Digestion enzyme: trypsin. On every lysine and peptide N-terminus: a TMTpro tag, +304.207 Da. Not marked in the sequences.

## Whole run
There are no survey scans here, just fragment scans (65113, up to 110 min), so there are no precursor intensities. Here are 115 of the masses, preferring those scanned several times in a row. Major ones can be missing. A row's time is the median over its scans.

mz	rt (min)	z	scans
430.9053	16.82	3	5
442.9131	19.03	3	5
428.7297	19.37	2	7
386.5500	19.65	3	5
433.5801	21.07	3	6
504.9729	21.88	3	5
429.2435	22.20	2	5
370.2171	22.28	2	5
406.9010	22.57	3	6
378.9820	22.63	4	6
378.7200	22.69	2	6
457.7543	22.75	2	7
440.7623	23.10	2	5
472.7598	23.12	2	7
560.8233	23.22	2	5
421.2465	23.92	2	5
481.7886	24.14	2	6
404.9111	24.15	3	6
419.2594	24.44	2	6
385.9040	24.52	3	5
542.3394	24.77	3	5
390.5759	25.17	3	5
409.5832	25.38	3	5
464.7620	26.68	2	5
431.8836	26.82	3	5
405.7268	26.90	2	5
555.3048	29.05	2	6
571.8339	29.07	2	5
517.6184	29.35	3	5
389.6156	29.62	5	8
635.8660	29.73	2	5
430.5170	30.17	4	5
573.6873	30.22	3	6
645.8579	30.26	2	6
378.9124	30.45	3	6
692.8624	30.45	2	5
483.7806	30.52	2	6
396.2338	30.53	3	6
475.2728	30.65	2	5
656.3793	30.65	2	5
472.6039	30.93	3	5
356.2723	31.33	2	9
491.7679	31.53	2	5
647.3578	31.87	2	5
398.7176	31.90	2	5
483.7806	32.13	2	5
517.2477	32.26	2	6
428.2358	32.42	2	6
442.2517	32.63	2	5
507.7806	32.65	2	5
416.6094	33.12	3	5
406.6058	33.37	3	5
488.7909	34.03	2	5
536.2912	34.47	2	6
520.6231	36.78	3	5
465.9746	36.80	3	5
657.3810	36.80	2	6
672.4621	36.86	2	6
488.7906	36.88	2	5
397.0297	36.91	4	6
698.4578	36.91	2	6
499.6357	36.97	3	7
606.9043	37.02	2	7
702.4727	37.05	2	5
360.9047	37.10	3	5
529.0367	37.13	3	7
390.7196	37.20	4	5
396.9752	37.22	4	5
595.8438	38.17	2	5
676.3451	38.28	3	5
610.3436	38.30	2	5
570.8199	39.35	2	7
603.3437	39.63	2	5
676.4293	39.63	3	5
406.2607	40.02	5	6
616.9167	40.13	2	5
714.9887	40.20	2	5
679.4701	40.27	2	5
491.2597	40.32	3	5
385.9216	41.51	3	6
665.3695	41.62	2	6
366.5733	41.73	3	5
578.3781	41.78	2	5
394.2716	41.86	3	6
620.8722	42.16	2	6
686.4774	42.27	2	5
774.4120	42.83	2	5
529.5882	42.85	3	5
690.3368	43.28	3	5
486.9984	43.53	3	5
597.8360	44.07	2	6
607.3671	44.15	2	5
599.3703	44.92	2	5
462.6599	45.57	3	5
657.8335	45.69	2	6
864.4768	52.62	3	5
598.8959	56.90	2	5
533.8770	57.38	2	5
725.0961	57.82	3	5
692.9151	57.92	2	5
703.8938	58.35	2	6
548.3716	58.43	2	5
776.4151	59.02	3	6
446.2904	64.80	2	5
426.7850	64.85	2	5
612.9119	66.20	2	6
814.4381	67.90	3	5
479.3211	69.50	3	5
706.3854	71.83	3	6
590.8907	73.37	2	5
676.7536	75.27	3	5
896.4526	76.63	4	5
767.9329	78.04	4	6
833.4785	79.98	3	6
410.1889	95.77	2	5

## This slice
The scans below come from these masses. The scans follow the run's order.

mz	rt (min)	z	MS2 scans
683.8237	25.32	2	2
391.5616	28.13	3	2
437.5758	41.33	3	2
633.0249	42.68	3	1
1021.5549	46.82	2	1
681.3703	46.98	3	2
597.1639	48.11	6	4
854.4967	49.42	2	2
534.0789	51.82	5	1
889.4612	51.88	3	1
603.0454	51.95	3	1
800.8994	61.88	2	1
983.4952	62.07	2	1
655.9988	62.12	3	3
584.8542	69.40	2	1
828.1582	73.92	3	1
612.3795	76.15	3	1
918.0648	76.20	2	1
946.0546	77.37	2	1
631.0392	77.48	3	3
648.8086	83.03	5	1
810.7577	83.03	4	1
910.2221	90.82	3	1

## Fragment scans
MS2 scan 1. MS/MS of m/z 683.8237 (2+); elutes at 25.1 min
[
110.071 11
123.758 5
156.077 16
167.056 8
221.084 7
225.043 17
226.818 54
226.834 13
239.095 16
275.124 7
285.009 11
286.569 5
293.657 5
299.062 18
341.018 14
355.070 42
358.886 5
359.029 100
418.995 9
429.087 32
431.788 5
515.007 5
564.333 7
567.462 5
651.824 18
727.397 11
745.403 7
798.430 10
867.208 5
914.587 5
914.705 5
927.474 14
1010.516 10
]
Possible identities:
#1 GTTYAEM[+15.9949]HH - 90%
Identified fragments:
651.824	parent-CH4SO++
156.077	y1
927.474	b6
110.071	immonium H
727.397	b4
1010.516	b7-CH4SO
798.430	b5
275.124	y2-H2O
564.333	b3

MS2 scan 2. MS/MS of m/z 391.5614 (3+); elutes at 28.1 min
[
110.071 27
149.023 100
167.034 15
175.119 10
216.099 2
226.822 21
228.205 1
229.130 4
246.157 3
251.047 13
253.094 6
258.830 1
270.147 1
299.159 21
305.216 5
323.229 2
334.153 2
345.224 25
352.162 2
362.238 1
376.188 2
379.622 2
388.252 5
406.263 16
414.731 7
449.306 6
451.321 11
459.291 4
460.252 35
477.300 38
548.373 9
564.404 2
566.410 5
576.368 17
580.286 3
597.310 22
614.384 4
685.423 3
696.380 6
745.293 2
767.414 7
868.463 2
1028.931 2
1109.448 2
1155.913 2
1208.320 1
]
Possible identities:
#1 TAVHDVAR - 99%
Identified fragments:
477.300	b2
460.252	y4
110.071	immonium H
345.224	y3
597.310	y5
299.159	y5++
576.368	b3
406.263	b1
175.119	y1
548.373	a3
767.414	y7
414.731	b5++
253.094	int(HD)
696.380	y6
449.306	a2
305.216	tag ion
229.130	y2-NH3
459.291	b2-H2O
246.157	y2
580.286	y5-NH3
352.162	int(VHD)

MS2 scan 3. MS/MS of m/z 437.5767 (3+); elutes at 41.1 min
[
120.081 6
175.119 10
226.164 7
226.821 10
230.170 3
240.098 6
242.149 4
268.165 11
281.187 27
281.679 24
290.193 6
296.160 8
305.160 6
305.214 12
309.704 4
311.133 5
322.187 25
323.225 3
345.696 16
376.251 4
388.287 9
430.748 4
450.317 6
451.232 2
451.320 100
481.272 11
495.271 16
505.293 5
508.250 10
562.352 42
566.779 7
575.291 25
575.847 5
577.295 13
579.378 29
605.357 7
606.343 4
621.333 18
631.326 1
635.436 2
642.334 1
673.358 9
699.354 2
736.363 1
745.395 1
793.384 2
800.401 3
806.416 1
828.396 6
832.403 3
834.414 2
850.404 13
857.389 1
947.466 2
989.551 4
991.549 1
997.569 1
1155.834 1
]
Possible identities:
#1 RGGDLGEFR - 99%
Identified fragments:
322.187	y2
621.333	y5
345.696	b4++
495.271	b7++
850.404	y8
305.214	tag ion
508.250	y4
175.119	y1
673.358	b4-NH3
120.081	immonium F
305.160	y2-NH3
430.748	b6++
451.232	y3
793.384	y7
736.363	y6

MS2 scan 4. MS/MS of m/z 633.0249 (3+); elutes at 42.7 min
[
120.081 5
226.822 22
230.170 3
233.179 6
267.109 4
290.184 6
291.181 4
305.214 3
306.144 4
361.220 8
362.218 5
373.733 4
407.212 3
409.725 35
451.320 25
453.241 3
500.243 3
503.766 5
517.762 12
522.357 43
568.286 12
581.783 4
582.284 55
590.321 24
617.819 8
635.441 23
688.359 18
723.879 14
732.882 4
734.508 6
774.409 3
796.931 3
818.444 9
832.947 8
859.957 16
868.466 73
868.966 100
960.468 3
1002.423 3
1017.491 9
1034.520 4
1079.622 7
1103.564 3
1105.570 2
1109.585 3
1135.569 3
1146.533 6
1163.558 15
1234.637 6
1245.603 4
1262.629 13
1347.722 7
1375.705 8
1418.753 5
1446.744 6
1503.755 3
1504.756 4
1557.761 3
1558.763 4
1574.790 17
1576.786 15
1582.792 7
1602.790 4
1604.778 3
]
Possible identities:
#1 GRGQDSEEVIAK - 99%
Identified fragments:
582.284	b8++
522.357	y2
409.725	b5++
451.320	y1
635.441	y3
688.359	b10++
1163.558	b8
723.879	b11++
1262.629	b9
517.762	b7++
818.444	b5
1017.491	b7-NH3
1375.705	b10
1079.622	y7
1347.722	a10
1146.533	b8-NH3
734.508	y4
1446.744	b11
1234.637	a9
1418.753	a11
1034.520	b7
1245.603	b9-NH3
305.214	tag ion
453.241	b6++
1135.569	a8

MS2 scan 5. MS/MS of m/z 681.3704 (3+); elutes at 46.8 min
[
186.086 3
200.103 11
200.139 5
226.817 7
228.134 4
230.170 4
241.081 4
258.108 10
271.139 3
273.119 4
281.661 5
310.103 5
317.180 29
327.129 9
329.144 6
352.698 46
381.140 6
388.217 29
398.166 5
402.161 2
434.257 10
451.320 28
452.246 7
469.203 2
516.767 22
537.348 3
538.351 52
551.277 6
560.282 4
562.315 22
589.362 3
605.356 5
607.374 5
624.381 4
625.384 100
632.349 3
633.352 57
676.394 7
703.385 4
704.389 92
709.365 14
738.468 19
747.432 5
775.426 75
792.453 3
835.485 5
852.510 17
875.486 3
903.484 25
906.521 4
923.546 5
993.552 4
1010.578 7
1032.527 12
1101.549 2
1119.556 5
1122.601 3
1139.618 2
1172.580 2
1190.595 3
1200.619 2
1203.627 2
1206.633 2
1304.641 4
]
Possible identities:
#1 EQAAAQESANLSSK - 99%
Identified fragments:
625.384	y3
704.389	b4
775.426	b5
633.352	b3
538.351	y2
451.320	y1
903.484	b6
562.315	b2
738.468	y4
852.510	y5
1032.527	b7
200.103	int(QA)
434.257	b1
258.108	int(QE)
676.394	a4
1010.578	y7
329.144	int(AQE)
607.374	y3-H2O
923.546	y6
605.356	a3
747.432	a5
835.485	y5-NH3
1119.556	b8
200.139	int(NL-CO)
273.119	int(SAN)
993.552	y7-NH3
228.134	int(NL)
1304.641	b10
906.521	y6-NH3
186.086	int(AN)
1190.595	b9
271.139	int(QAA)
875.486	a6
1122.601	y8-NH3
1101.549	b8-H2O
1172.580	b9-H2O
1139.618	y8
402.161	int(ESAN)

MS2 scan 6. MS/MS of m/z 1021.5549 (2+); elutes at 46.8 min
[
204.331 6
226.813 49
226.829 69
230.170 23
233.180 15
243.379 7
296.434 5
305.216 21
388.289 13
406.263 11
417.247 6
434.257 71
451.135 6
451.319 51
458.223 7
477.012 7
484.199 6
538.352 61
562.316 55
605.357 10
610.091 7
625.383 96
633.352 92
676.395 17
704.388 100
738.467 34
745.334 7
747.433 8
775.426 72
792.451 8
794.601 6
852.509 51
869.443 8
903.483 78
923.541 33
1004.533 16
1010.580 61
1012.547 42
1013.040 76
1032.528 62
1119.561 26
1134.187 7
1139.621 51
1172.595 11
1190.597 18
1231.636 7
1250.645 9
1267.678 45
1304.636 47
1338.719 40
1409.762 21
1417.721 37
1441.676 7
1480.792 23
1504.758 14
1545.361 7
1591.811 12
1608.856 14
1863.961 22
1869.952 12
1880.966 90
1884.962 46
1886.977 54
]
Same neutral mass as scan 5, in a different charge state and at about the same time. The peaks in common include scan 5's y1, y2, y3, y4, y5, y6, y7 and y8.
Possible identities:
#1 EQAAAQESANLSSK - 99%
Identified fragments:
704.388	b4
625.383	y3
633.352	b3
903.483	b6
1013.040	parent-NH3++
775.426	b5
434.257	b1
1032.528	b7
1010.580	y7
538.352	y2
562.316	b2
451.319	y1
1139.621	y8
852.509	y5
1304.636	b10
1267.678	y9
1012.547	parent-H2O++
1338.719	y10
1417.721	b11
738.467	y4
923.541	y6
1119.561	b8
1480.792	y12
1409.762	y11
305.216	tag ion
1190.597	b9
676.395	a4
1004.533	a7
1608.856	y13
1504.758	b12
1172.595	b9-H2O
406.263	a1
605.357	a3
1250.645	y9-NH3
747.433	a5

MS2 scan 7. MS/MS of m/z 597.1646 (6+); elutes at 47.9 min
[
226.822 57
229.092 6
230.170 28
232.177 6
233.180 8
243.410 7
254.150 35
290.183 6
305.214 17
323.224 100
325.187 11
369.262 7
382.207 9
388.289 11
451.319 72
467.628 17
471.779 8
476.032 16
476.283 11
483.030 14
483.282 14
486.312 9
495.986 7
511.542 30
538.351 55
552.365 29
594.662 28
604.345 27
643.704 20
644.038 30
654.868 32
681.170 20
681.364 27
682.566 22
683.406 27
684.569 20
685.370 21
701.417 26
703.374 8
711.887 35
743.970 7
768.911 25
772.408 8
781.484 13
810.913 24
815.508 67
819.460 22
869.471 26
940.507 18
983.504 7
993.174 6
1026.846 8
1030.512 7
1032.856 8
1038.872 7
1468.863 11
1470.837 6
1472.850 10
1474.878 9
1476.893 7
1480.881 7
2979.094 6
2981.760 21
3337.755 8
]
Possible identities: not identified

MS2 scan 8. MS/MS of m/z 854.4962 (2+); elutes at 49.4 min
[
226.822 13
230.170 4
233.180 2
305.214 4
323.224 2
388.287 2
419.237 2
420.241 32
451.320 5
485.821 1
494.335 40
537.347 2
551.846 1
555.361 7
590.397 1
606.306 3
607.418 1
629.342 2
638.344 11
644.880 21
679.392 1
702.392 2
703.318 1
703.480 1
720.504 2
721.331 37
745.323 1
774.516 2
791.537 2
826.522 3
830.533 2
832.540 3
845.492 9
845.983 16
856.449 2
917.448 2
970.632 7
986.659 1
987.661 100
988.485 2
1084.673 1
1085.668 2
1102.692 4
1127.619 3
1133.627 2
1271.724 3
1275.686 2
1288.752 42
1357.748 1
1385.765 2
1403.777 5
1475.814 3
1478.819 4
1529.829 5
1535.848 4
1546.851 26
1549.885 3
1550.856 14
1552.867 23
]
Possible identities:
#1 N[+0.9840]GEDPVAIRK - 99%
Identified fragments:
987.661	y6
1288.752	y9
494.335	y6++
721.331	b4
420.241	b1
644.880	y9++
845.983	parent-NH3++
845.492	parent-H2O++
970.632	y6-NH3
451.320	y1
1102.692	y7
305.214	tag ion
606.306	b3
1271.724	y9-NH3
774.516	y4-NH3
988.485	b7
1085.668	y7-NH3
791.537	y4
629.342	b9++
917.448	b6
537.347	int(PVAIR)
720.504	y3
590.397	y2-NH3
551.846	y7++
703.318	b4-H2O
703.480	y3-NH3
607.418	y2
485.821	y6-NH3++
1084.673	y7-H2O

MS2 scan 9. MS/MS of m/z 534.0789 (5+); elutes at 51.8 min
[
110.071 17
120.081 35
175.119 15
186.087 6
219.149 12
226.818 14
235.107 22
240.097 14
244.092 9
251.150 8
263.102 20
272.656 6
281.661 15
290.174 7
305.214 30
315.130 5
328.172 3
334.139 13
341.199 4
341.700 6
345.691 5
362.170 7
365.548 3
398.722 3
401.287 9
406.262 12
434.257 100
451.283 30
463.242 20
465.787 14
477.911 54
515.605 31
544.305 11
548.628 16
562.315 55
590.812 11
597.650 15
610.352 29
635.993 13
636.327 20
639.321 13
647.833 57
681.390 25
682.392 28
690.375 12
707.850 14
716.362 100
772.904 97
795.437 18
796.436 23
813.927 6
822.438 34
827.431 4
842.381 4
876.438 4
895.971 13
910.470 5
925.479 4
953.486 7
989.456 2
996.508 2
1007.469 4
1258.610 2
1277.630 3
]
Possible identities:
#1 EQQADFVLHNNRDEQHLLR - 99%
Identified fragments:
434.257	b1
716.362	y11++
772.904	y12++
647.833	y10++
562.315	b2
477.911	y11+++
120.081	immonium F
822.438	y13++
515.605	y12+++
305.214	tag ion
235.107	int(DF-CO)
263.102	int(DF)
636.327	y15+++ 13C
110.071	immonium H
548.628	y13+++
597.650	y14+++
175.119	y1
707.850	y11-NH3++
635.993	y15+++
895.971	y14++
639.321	y10-NH3++
334.139	int(ADF)
690.375	b3
406.262	a1
544.305	b2-H2O
590.812	y9++
401.287	y3
251.150	int(LH)
362.170	int(DFV)
953.486	y15++
813.927	y13-NH3++
910.470	y7
315.130	int(QAD)
876.438	b5
1277.630	y10-NH3

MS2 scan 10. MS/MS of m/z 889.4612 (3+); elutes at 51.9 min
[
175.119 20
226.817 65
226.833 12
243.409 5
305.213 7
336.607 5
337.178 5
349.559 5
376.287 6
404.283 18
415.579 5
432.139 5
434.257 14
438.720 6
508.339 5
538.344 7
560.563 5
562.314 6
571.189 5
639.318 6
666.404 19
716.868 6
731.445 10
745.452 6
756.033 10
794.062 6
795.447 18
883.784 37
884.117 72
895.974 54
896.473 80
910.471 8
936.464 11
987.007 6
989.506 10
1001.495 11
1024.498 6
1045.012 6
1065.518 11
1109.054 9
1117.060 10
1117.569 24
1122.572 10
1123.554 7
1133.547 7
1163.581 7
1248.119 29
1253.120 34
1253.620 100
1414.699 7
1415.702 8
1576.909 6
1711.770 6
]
The same neutral mass as scan 9, in a different charge state and at about the same time. Shared peaks include scan 9's b1, b2, y1, y7 and y14++.
Possible identities:
#1 EQQADFVLHNNRDEQHLLR - 99%
Identified fragments:
896.473	y14++ 13C
884.117	parent-NH3+++ 13C
895.974	y14++
883.784	parent-NH3+++
1117.569	y18++ 13C
175.119	y1
666.404	y5
795.447	y6
434.257	b1
936.464	b13++
1117.060	y18++
1122.572	b7
910.471	y7
1415.702	y11-NH3 13C
1133.547	b16++
1414.699	y11-NH3
305.213	tag ion
1163.581	y9-NH3
538.344	y4
639.318	y10-NH3++
562.314	b2

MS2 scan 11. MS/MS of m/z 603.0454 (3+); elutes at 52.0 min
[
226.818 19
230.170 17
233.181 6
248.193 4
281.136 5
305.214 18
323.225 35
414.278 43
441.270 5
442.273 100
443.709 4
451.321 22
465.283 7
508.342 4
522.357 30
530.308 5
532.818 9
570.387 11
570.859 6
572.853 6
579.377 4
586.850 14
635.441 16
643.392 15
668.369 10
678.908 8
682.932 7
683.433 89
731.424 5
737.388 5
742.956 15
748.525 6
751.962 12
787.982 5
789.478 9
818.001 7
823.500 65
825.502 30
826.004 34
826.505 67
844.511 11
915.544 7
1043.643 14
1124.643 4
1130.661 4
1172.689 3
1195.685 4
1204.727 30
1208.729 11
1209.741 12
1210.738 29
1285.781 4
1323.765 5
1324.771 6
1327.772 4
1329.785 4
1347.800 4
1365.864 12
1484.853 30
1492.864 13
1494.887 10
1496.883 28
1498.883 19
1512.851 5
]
Possible identities:
#1 VPEISAASILAK - 40%
#2 other - 60%
Identified fragments:
522.357	y2
451.321	y1
305.214	tag ion
635.441	y3
748.525	y4
1285.781	b10
1172.689	b9

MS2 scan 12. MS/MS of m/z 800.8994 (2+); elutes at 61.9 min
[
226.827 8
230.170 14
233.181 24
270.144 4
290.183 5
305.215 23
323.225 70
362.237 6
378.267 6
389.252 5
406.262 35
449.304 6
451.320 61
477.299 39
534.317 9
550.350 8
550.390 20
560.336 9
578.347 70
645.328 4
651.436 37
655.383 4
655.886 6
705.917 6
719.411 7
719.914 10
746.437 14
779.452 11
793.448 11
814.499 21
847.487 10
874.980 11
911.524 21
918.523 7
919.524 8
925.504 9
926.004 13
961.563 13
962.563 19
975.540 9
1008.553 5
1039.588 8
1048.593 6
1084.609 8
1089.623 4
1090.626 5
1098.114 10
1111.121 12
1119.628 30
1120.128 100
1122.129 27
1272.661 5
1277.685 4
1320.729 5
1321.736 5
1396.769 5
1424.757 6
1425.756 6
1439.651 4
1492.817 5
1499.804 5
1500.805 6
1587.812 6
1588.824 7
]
Possible identities: no confident match

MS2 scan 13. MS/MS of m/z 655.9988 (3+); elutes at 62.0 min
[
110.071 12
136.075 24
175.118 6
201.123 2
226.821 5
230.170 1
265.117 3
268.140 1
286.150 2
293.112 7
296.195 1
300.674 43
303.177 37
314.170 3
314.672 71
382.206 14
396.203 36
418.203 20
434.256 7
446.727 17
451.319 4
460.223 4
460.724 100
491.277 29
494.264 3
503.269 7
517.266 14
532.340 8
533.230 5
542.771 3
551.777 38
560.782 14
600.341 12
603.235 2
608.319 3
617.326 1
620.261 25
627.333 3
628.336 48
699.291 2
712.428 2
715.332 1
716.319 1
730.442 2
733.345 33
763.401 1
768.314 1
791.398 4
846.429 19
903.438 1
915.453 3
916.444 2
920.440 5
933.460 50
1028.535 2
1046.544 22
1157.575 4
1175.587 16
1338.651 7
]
Possible identities:
#1 EGHYEISLLSDDGAR - 99%
Identified fragments:
460.724	b5++
314.672	b3++
933.460	y9
628.336	b3
551.777	b7-H2O++
303.177	y3
396.203	b4++
733.345	y7
491.277	b2
620.261	y6
136.075	immonium Y
1046.544	y10
418.203	y4
846.429	y8
1175.587	y11
560.782	b7++
517.266	b6++
110.071	immonium H
600.341	a3
434.256	b1
1338.651	y12
293.112	int(YE)
175.118	y1
920.440	b5
533.230	y5
791.398	b4
1157.575	y11-H2O
265.117	int(YE-CO)
915.453	y9-H2O
608.319	b8-H2O++
201.123	int(IS)
603.235	y6-NH3
286.150	y3-NH3
1028.535	y10-H2O
763.401	a4
617.326	b8++
716.319	y7-NH3
715.332	y7-H2O

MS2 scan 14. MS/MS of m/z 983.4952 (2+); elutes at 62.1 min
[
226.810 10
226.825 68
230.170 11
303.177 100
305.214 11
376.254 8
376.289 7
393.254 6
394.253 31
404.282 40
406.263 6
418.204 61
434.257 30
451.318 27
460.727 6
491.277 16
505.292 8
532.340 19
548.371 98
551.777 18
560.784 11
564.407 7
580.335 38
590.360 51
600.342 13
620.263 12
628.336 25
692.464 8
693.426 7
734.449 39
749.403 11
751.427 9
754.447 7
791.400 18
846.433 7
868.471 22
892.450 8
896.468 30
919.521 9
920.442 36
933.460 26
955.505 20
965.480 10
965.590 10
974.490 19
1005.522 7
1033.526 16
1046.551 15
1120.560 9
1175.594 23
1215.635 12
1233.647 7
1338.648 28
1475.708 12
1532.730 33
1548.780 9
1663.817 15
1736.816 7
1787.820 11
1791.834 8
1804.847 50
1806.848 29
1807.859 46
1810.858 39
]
Same neutral mass as scan 13, at another charge and at about the same time. The peaks in common include scan 13's y3, y4, y6, y8, y9, y10, y11 and y12.
Possible identities:
#1 EGHYEISLLSDDGAR - 99%
Identified fragments:
303.177	y3
418.204	y4
920.442	b5
1532.730	y14
434.257	b1
1338.648	y12
933.460	y9
628.336	b3
1175.594	y11
974.490	parent-H2O++
551.777	b7-H2O++
791.400	b4
1033.526	b6
491.277	b2
1046.551	y10
1663.817	b12
600.342	a3
1475.708	y13
1215.635	b8-H2O
620.263	y6
305.214	tag ion
560.784	b7++
1120.560	b7
1548.780	b11
892.450	a5
846.433	y8
1233.647	b8
406.263	a1

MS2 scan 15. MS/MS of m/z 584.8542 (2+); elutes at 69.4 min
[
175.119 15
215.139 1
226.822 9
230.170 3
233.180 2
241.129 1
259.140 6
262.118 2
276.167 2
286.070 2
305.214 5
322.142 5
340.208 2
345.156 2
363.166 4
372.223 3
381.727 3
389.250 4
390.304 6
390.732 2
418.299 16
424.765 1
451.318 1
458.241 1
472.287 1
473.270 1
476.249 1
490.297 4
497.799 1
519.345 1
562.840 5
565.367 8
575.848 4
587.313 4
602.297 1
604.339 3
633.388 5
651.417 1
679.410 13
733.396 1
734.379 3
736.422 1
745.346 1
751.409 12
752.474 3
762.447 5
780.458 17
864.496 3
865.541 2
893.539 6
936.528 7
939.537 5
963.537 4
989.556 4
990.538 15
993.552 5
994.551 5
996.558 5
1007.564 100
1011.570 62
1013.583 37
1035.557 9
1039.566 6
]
Possible identities:
#1 IFNTLTR - 99%
Identified fragments:
780.458	b4
418.299	b1
175.119	y1
679.410	b3
751.409	y6
565.367	b2
259.140	y2-NH3
893.539	b5
390.304	a1
305.214	tag ion
762.447	b4-H2O
575.848	parent-H2O++
363.166	int(FNT)
490.297	y4
587.313	y5-NH3
389.250	y3
604.339	y5
734.379	y6-NH3
372.223	y3-NH3
276.167	y2
345.156	int(FNT-H2O)
865.541	a5
476.249	int(FNTL)
651.417	a3
472.287	y4-H2O
733.396	y6-H2O
473.270	y4-NH3

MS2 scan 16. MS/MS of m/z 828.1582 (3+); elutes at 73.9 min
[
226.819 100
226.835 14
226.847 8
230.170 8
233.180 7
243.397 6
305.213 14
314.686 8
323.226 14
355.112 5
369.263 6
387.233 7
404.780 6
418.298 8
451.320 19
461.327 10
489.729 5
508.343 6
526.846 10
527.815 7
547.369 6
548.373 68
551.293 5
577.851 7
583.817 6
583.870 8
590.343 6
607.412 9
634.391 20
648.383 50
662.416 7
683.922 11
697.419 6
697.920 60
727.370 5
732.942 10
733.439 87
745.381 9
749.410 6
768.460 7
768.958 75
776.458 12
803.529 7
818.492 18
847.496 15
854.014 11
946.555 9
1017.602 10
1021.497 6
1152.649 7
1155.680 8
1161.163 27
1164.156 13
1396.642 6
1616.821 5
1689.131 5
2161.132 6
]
Possible identities:
#1 KALMNEVAAVANNPK - 99%
Identified fragments:
733.439	b8++
768.958	b9++
548.373	y2
697.920	b7++
648.383	b6++
451.320	y1
818.492	b10++
847.496	y5
305.213	tag ion
776.458	y4
854.014	b11++
461.327	b3++
1017.602	y7
526.846	b4++
583.870	b5++
662.416	y3
369.263	b1++
404.780	b2++

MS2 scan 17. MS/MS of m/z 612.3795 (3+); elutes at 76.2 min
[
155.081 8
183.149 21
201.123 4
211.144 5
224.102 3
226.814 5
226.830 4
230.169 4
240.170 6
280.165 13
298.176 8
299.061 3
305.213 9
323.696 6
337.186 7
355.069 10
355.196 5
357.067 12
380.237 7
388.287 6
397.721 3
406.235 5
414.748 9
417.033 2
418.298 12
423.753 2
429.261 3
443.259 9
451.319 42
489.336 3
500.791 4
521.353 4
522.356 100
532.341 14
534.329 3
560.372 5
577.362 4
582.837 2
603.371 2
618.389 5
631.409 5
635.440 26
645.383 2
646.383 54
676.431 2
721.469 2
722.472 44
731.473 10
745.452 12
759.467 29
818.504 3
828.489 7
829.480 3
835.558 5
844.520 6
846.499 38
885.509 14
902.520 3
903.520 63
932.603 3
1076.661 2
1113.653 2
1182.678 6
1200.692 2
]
Possible identities:
#1 LNNLSGPISIAK - 99%
Identified fragments:
522.356	y2
903.520	b6
646.383	b3
722.472	y4
451.319	y1
846.499	b5
759.467	b4
635.440	y3
183.149	int(PI-CO)
885.509	b6-H2O
532.341	b2
280.165	int(PIS-H2O)
418.298	b1
731.473	a4
305.213	tag ion
298.176	int(PIS)
155.081	int(GP)
828.489	b5-H2O
1182.678	b9-H2O
355.196	int(LSGP)
618.389	a3
211.144	int(PI)
835.558	y5
201.123	int(LS)
818.504	a5
932.603	y6
829.480	b5-NH3
1113.653	b8
1076.661	y8
1200.692	b9

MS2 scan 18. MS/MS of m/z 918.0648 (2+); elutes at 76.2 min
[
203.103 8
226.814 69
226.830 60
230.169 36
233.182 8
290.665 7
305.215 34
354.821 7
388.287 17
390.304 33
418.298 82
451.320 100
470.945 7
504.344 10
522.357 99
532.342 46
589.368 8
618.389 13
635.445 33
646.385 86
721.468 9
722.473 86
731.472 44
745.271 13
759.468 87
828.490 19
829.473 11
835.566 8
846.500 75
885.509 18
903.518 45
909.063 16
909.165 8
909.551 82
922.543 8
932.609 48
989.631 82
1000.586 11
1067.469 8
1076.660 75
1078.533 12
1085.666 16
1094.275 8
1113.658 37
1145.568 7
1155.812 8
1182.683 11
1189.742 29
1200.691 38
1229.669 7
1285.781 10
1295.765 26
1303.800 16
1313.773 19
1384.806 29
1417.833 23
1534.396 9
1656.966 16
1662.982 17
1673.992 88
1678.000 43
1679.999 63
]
The same neutral mass as scan 17, in a different charge state and at about the same time. The peaks in common include scan 17's b8, b9, y1, y2, y3, y4, y6 and y8.
Possible identities:
#1 LNNLSGPISIAK - 99%
Identified fragments:
451.320	y1
522.357	y2
759.468	b4
646.385	b3
722.473	y4
909.551	parent-NH3++
418.298	b1
989.631	y7
1076.660	y8
846.500	b5
932.609	y6
532.342	b2
903.518	b6
731.472	a4
1200.691	b9
1113.658	b8
305.215	tag ion
635.445	y3
390.304	a1
1384.806	b11
1189.742	y9
1295.765	b10-H2O
1417.833	y11
828.490	b5-H2O
1313.773	b10
885.509	b6-H2O
909.063	parent-H2O++
1085.666	a8
1303.800	y10
618.389	a3
1182.683	b9-H2O
829.473	b5-NH3
1285.781	y10-H2O
504.344	a2

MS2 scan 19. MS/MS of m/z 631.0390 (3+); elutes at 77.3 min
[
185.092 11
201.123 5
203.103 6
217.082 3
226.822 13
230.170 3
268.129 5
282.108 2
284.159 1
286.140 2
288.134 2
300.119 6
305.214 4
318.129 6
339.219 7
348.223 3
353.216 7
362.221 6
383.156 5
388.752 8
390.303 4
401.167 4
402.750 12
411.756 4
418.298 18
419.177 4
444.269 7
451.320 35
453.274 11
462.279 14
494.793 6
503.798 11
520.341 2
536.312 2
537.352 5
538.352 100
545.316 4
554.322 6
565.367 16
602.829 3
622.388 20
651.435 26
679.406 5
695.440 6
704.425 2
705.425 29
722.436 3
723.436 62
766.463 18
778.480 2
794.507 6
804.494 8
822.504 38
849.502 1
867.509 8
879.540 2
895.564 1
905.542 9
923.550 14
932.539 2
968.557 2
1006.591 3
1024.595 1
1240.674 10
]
Possible identities:
#1 LFGTVTTTDISK - 99%
Identified fragments:
538.352	y2
723.436	b4
822.504	b5
451.320	y1
705.425	b4-H2O
651.435	y3
622.388	b3
766.463	y4
418.298	b1
565.367	b2
923.550	b6
185.092	int(TT-H2O)
1240.674	b9
905.542	b6-H2O
804.494	b5-H2O
867.509	y5
695.440	a4
794.507	a5
203.103	int(TT)
300.119	int(TTD-H2O)
318.129	int(TTD)
201.123	int(TV)
390.303	a1
305.214	tag ion
419.177	int(TTTD)
1006.591	b7-H2O
217.082	int(TD)
968.557	y6
520.341	y2-H2O
849.502	y5-H2O
1024.595	b7

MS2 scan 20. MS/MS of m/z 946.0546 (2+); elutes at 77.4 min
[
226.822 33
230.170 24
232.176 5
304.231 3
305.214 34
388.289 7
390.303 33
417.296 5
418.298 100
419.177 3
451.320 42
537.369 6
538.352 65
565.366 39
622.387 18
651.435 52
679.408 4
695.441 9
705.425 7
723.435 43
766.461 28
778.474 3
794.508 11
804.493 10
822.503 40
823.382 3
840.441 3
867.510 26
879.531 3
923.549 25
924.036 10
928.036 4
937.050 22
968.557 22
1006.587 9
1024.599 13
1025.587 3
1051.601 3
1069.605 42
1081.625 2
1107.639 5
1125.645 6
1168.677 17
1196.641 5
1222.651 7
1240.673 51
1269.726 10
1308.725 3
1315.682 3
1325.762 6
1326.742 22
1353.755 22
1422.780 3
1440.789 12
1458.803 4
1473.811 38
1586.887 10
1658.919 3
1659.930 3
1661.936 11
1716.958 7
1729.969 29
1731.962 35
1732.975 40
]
Same neutral mass as scan 19, at another charge and at about the same time. Recurring here: that scan's b7, b9, y1, y2, y3, y4, y5 and y6.
Possible identities:
#1 LFGTVTTTDISK - 99%
Identified fragments:
418.298	b1
538.352	y2
651.435	y3
1240.673	b9
723.435	b4
1069.605	y7
451.320	y1
822.503	b5
565.366	b2
1473.811	y11
305.214	tag ion
390.303	a1
766.461	y4
867.510	y5
923.549	b6
937.050	parent-H2O++
968.557	y6
1326.742	y10
1353.755	b10
622.387	b3
1168.677	y8
1024.599	b7
1440.789	b11
794.508	a5
1269.726	y9
804.493	b5-H2O
1006.587	b7-H2O
695.441	a4
705.425	b4-H2O
1125.645	b8
537.369	a2
1325.762	a10
1107.639	b8-H2O
1051.601	y7-H2O
419.177	int(TTTD)
1422.780	b11-H2O
1308.725	y10-H2O

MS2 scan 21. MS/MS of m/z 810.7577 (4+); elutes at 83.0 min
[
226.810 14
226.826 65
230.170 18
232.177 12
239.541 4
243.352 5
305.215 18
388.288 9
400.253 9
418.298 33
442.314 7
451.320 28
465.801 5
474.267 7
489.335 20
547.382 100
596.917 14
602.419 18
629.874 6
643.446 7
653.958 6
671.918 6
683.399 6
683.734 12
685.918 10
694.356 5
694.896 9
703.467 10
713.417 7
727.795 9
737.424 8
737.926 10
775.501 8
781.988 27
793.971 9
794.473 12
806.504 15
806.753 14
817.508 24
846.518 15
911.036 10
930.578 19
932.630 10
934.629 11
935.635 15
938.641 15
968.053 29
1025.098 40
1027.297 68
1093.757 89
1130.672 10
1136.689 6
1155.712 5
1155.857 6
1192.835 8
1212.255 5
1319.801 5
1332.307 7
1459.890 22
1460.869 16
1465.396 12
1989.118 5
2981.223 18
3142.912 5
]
Possible identities:
#1 LALTNLEAKEENLVPLKK - 99%
Identified fragments:
547.382	y4++
1093.757	y4
418.298	b1
968.053	b12++
451.320	y1
781.988	b9++
817.508	b5
489.335	b2
602.419	b3
305.215	tag ion
846.518	b10++
806.504	parent-NH3++++
806.753	parent-NH3++++ 13C
596.917	y5++
703.467	b4
1130.672	b8
911.036	b11++
727.795	y11+++
1192.835	y5
442.314	y2++
643.446	int(PLK)
1155.712	y12++
1319.801	y15++
1212.255	y13++

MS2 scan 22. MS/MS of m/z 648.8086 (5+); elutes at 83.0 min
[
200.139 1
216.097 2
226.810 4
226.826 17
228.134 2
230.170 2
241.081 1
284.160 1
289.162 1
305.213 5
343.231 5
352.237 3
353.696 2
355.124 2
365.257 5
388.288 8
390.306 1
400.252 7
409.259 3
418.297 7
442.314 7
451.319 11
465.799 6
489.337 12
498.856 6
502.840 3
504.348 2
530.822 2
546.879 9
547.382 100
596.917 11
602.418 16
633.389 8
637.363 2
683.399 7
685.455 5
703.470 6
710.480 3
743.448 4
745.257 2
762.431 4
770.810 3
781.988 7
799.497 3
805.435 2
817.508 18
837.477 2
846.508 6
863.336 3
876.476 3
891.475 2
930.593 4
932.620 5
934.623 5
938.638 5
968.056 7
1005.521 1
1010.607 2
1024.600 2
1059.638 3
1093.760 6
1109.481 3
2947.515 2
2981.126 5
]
The same neutral mass as scan 21, at another charge and at about the same time. Recurring here: scan 21's b9++, b10++, b12++, y1, y2++, y4, y4++ and y5++.
Possible identities:
#1 LALTNLEAKEENLVPLKK - 99%
Identified fragments:
547.382	y4++
817.508	b5
602.418	b3
489.337	b2
451.319	y1
596.917	y5++
633.389	int(EAK)
442.314	y2++
418.297	b1
781.988	b9++
968.056	b12++
846.508	b10++
703.470	b4
498.856	y3++
1093.760	y4
685.455	b4-H2O
365.257	y4+++
305.213	tag ion
762.431	int(EAKE)
930.593	b6
770.810	y12+++
799.497	b5-H2O
1059.638	b7
710.480	y7++
228.134	int(NL)
216.097	int(TN)
1024.600	b13++
504.348	int(AK)
805.435	int(KEEN)
390.306	a1
200.139	int(NL-CO)

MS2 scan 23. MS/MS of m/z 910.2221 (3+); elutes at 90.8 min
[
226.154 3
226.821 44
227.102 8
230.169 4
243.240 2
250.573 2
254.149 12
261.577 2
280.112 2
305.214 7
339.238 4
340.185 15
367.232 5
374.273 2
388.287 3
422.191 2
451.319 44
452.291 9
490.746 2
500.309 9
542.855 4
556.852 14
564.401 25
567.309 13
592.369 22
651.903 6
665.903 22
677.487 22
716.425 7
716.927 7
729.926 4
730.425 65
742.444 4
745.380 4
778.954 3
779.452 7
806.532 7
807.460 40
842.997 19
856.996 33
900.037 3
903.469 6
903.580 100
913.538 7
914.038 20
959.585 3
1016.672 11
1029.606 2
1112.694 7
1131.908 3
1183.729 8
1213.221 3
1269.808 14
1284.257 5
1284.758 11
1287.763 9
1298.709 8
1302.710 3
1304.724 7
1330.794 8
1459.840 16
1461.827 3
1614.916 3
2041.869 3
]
Possible identities:
#1 FDKLAFEPGVIPELLK - 99%
Identified fragments:
903.580	y5
730.425	b7++
451.319	y1
807.460	b9++
856.996	b10++
564.401	y2
592.369	b5++
665.903	b6++
677.487	y3
1459.840	b7
340.185	int(IPE)
556.852	b4++
1269.808	y9
567.309	b2
254.149	int(PGV)
1016.672	y6
500.309	b3++
227.102	int(EP)
1183.729	b5
1330.794	b6
913.538	b11++
806.532	y4
1112.694	b4
305.214	tag ion
367.232	int(PGVI)
778.954	b8++

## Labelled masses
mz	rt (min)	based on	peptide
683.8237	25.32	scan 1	GTTYAEM[+15.9949]HH
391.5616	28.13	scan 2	TAVHDVAR
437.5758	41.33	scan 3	RGGDLGEFR
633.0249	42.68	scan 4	GRGQDSEEVIAK
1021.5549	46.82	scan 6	EQAAAQESANLSSK
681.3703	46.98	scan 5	EQAAAQESANLSSK
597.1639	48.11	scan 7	not assigned
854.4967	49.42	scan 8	N[+0.9840]GEDPVAIRK
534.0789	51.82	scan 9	EQQADFVLHNNRDEQHLLR
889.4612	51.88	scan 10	EQQADFVLHNNRDEQHLLR
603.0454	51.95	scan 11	VPEISAASILAK (only a guess)
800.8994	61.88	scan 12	not assigned
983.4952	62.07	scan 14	EGHYEISLLSDDGAR
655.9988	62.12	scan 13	EGHYEISLLSDDGAR
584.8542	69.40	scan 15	IFNTLTR
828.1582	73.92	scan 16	KALMNEVAAVANNPK
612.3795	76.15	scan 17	LNNLSGPISIAK
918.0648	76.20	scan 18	LNNLSGPISIAK
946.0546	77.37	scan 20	LFGTVTTTDISK
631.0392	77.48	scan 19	LFGTVTTTDISK
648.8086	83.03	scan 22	LALTNLEAKEENLVPLKK
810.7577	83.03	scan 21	LALTNLEAKEENLVPLKK
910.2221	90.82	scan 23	FDKLAFEPGVIPELLK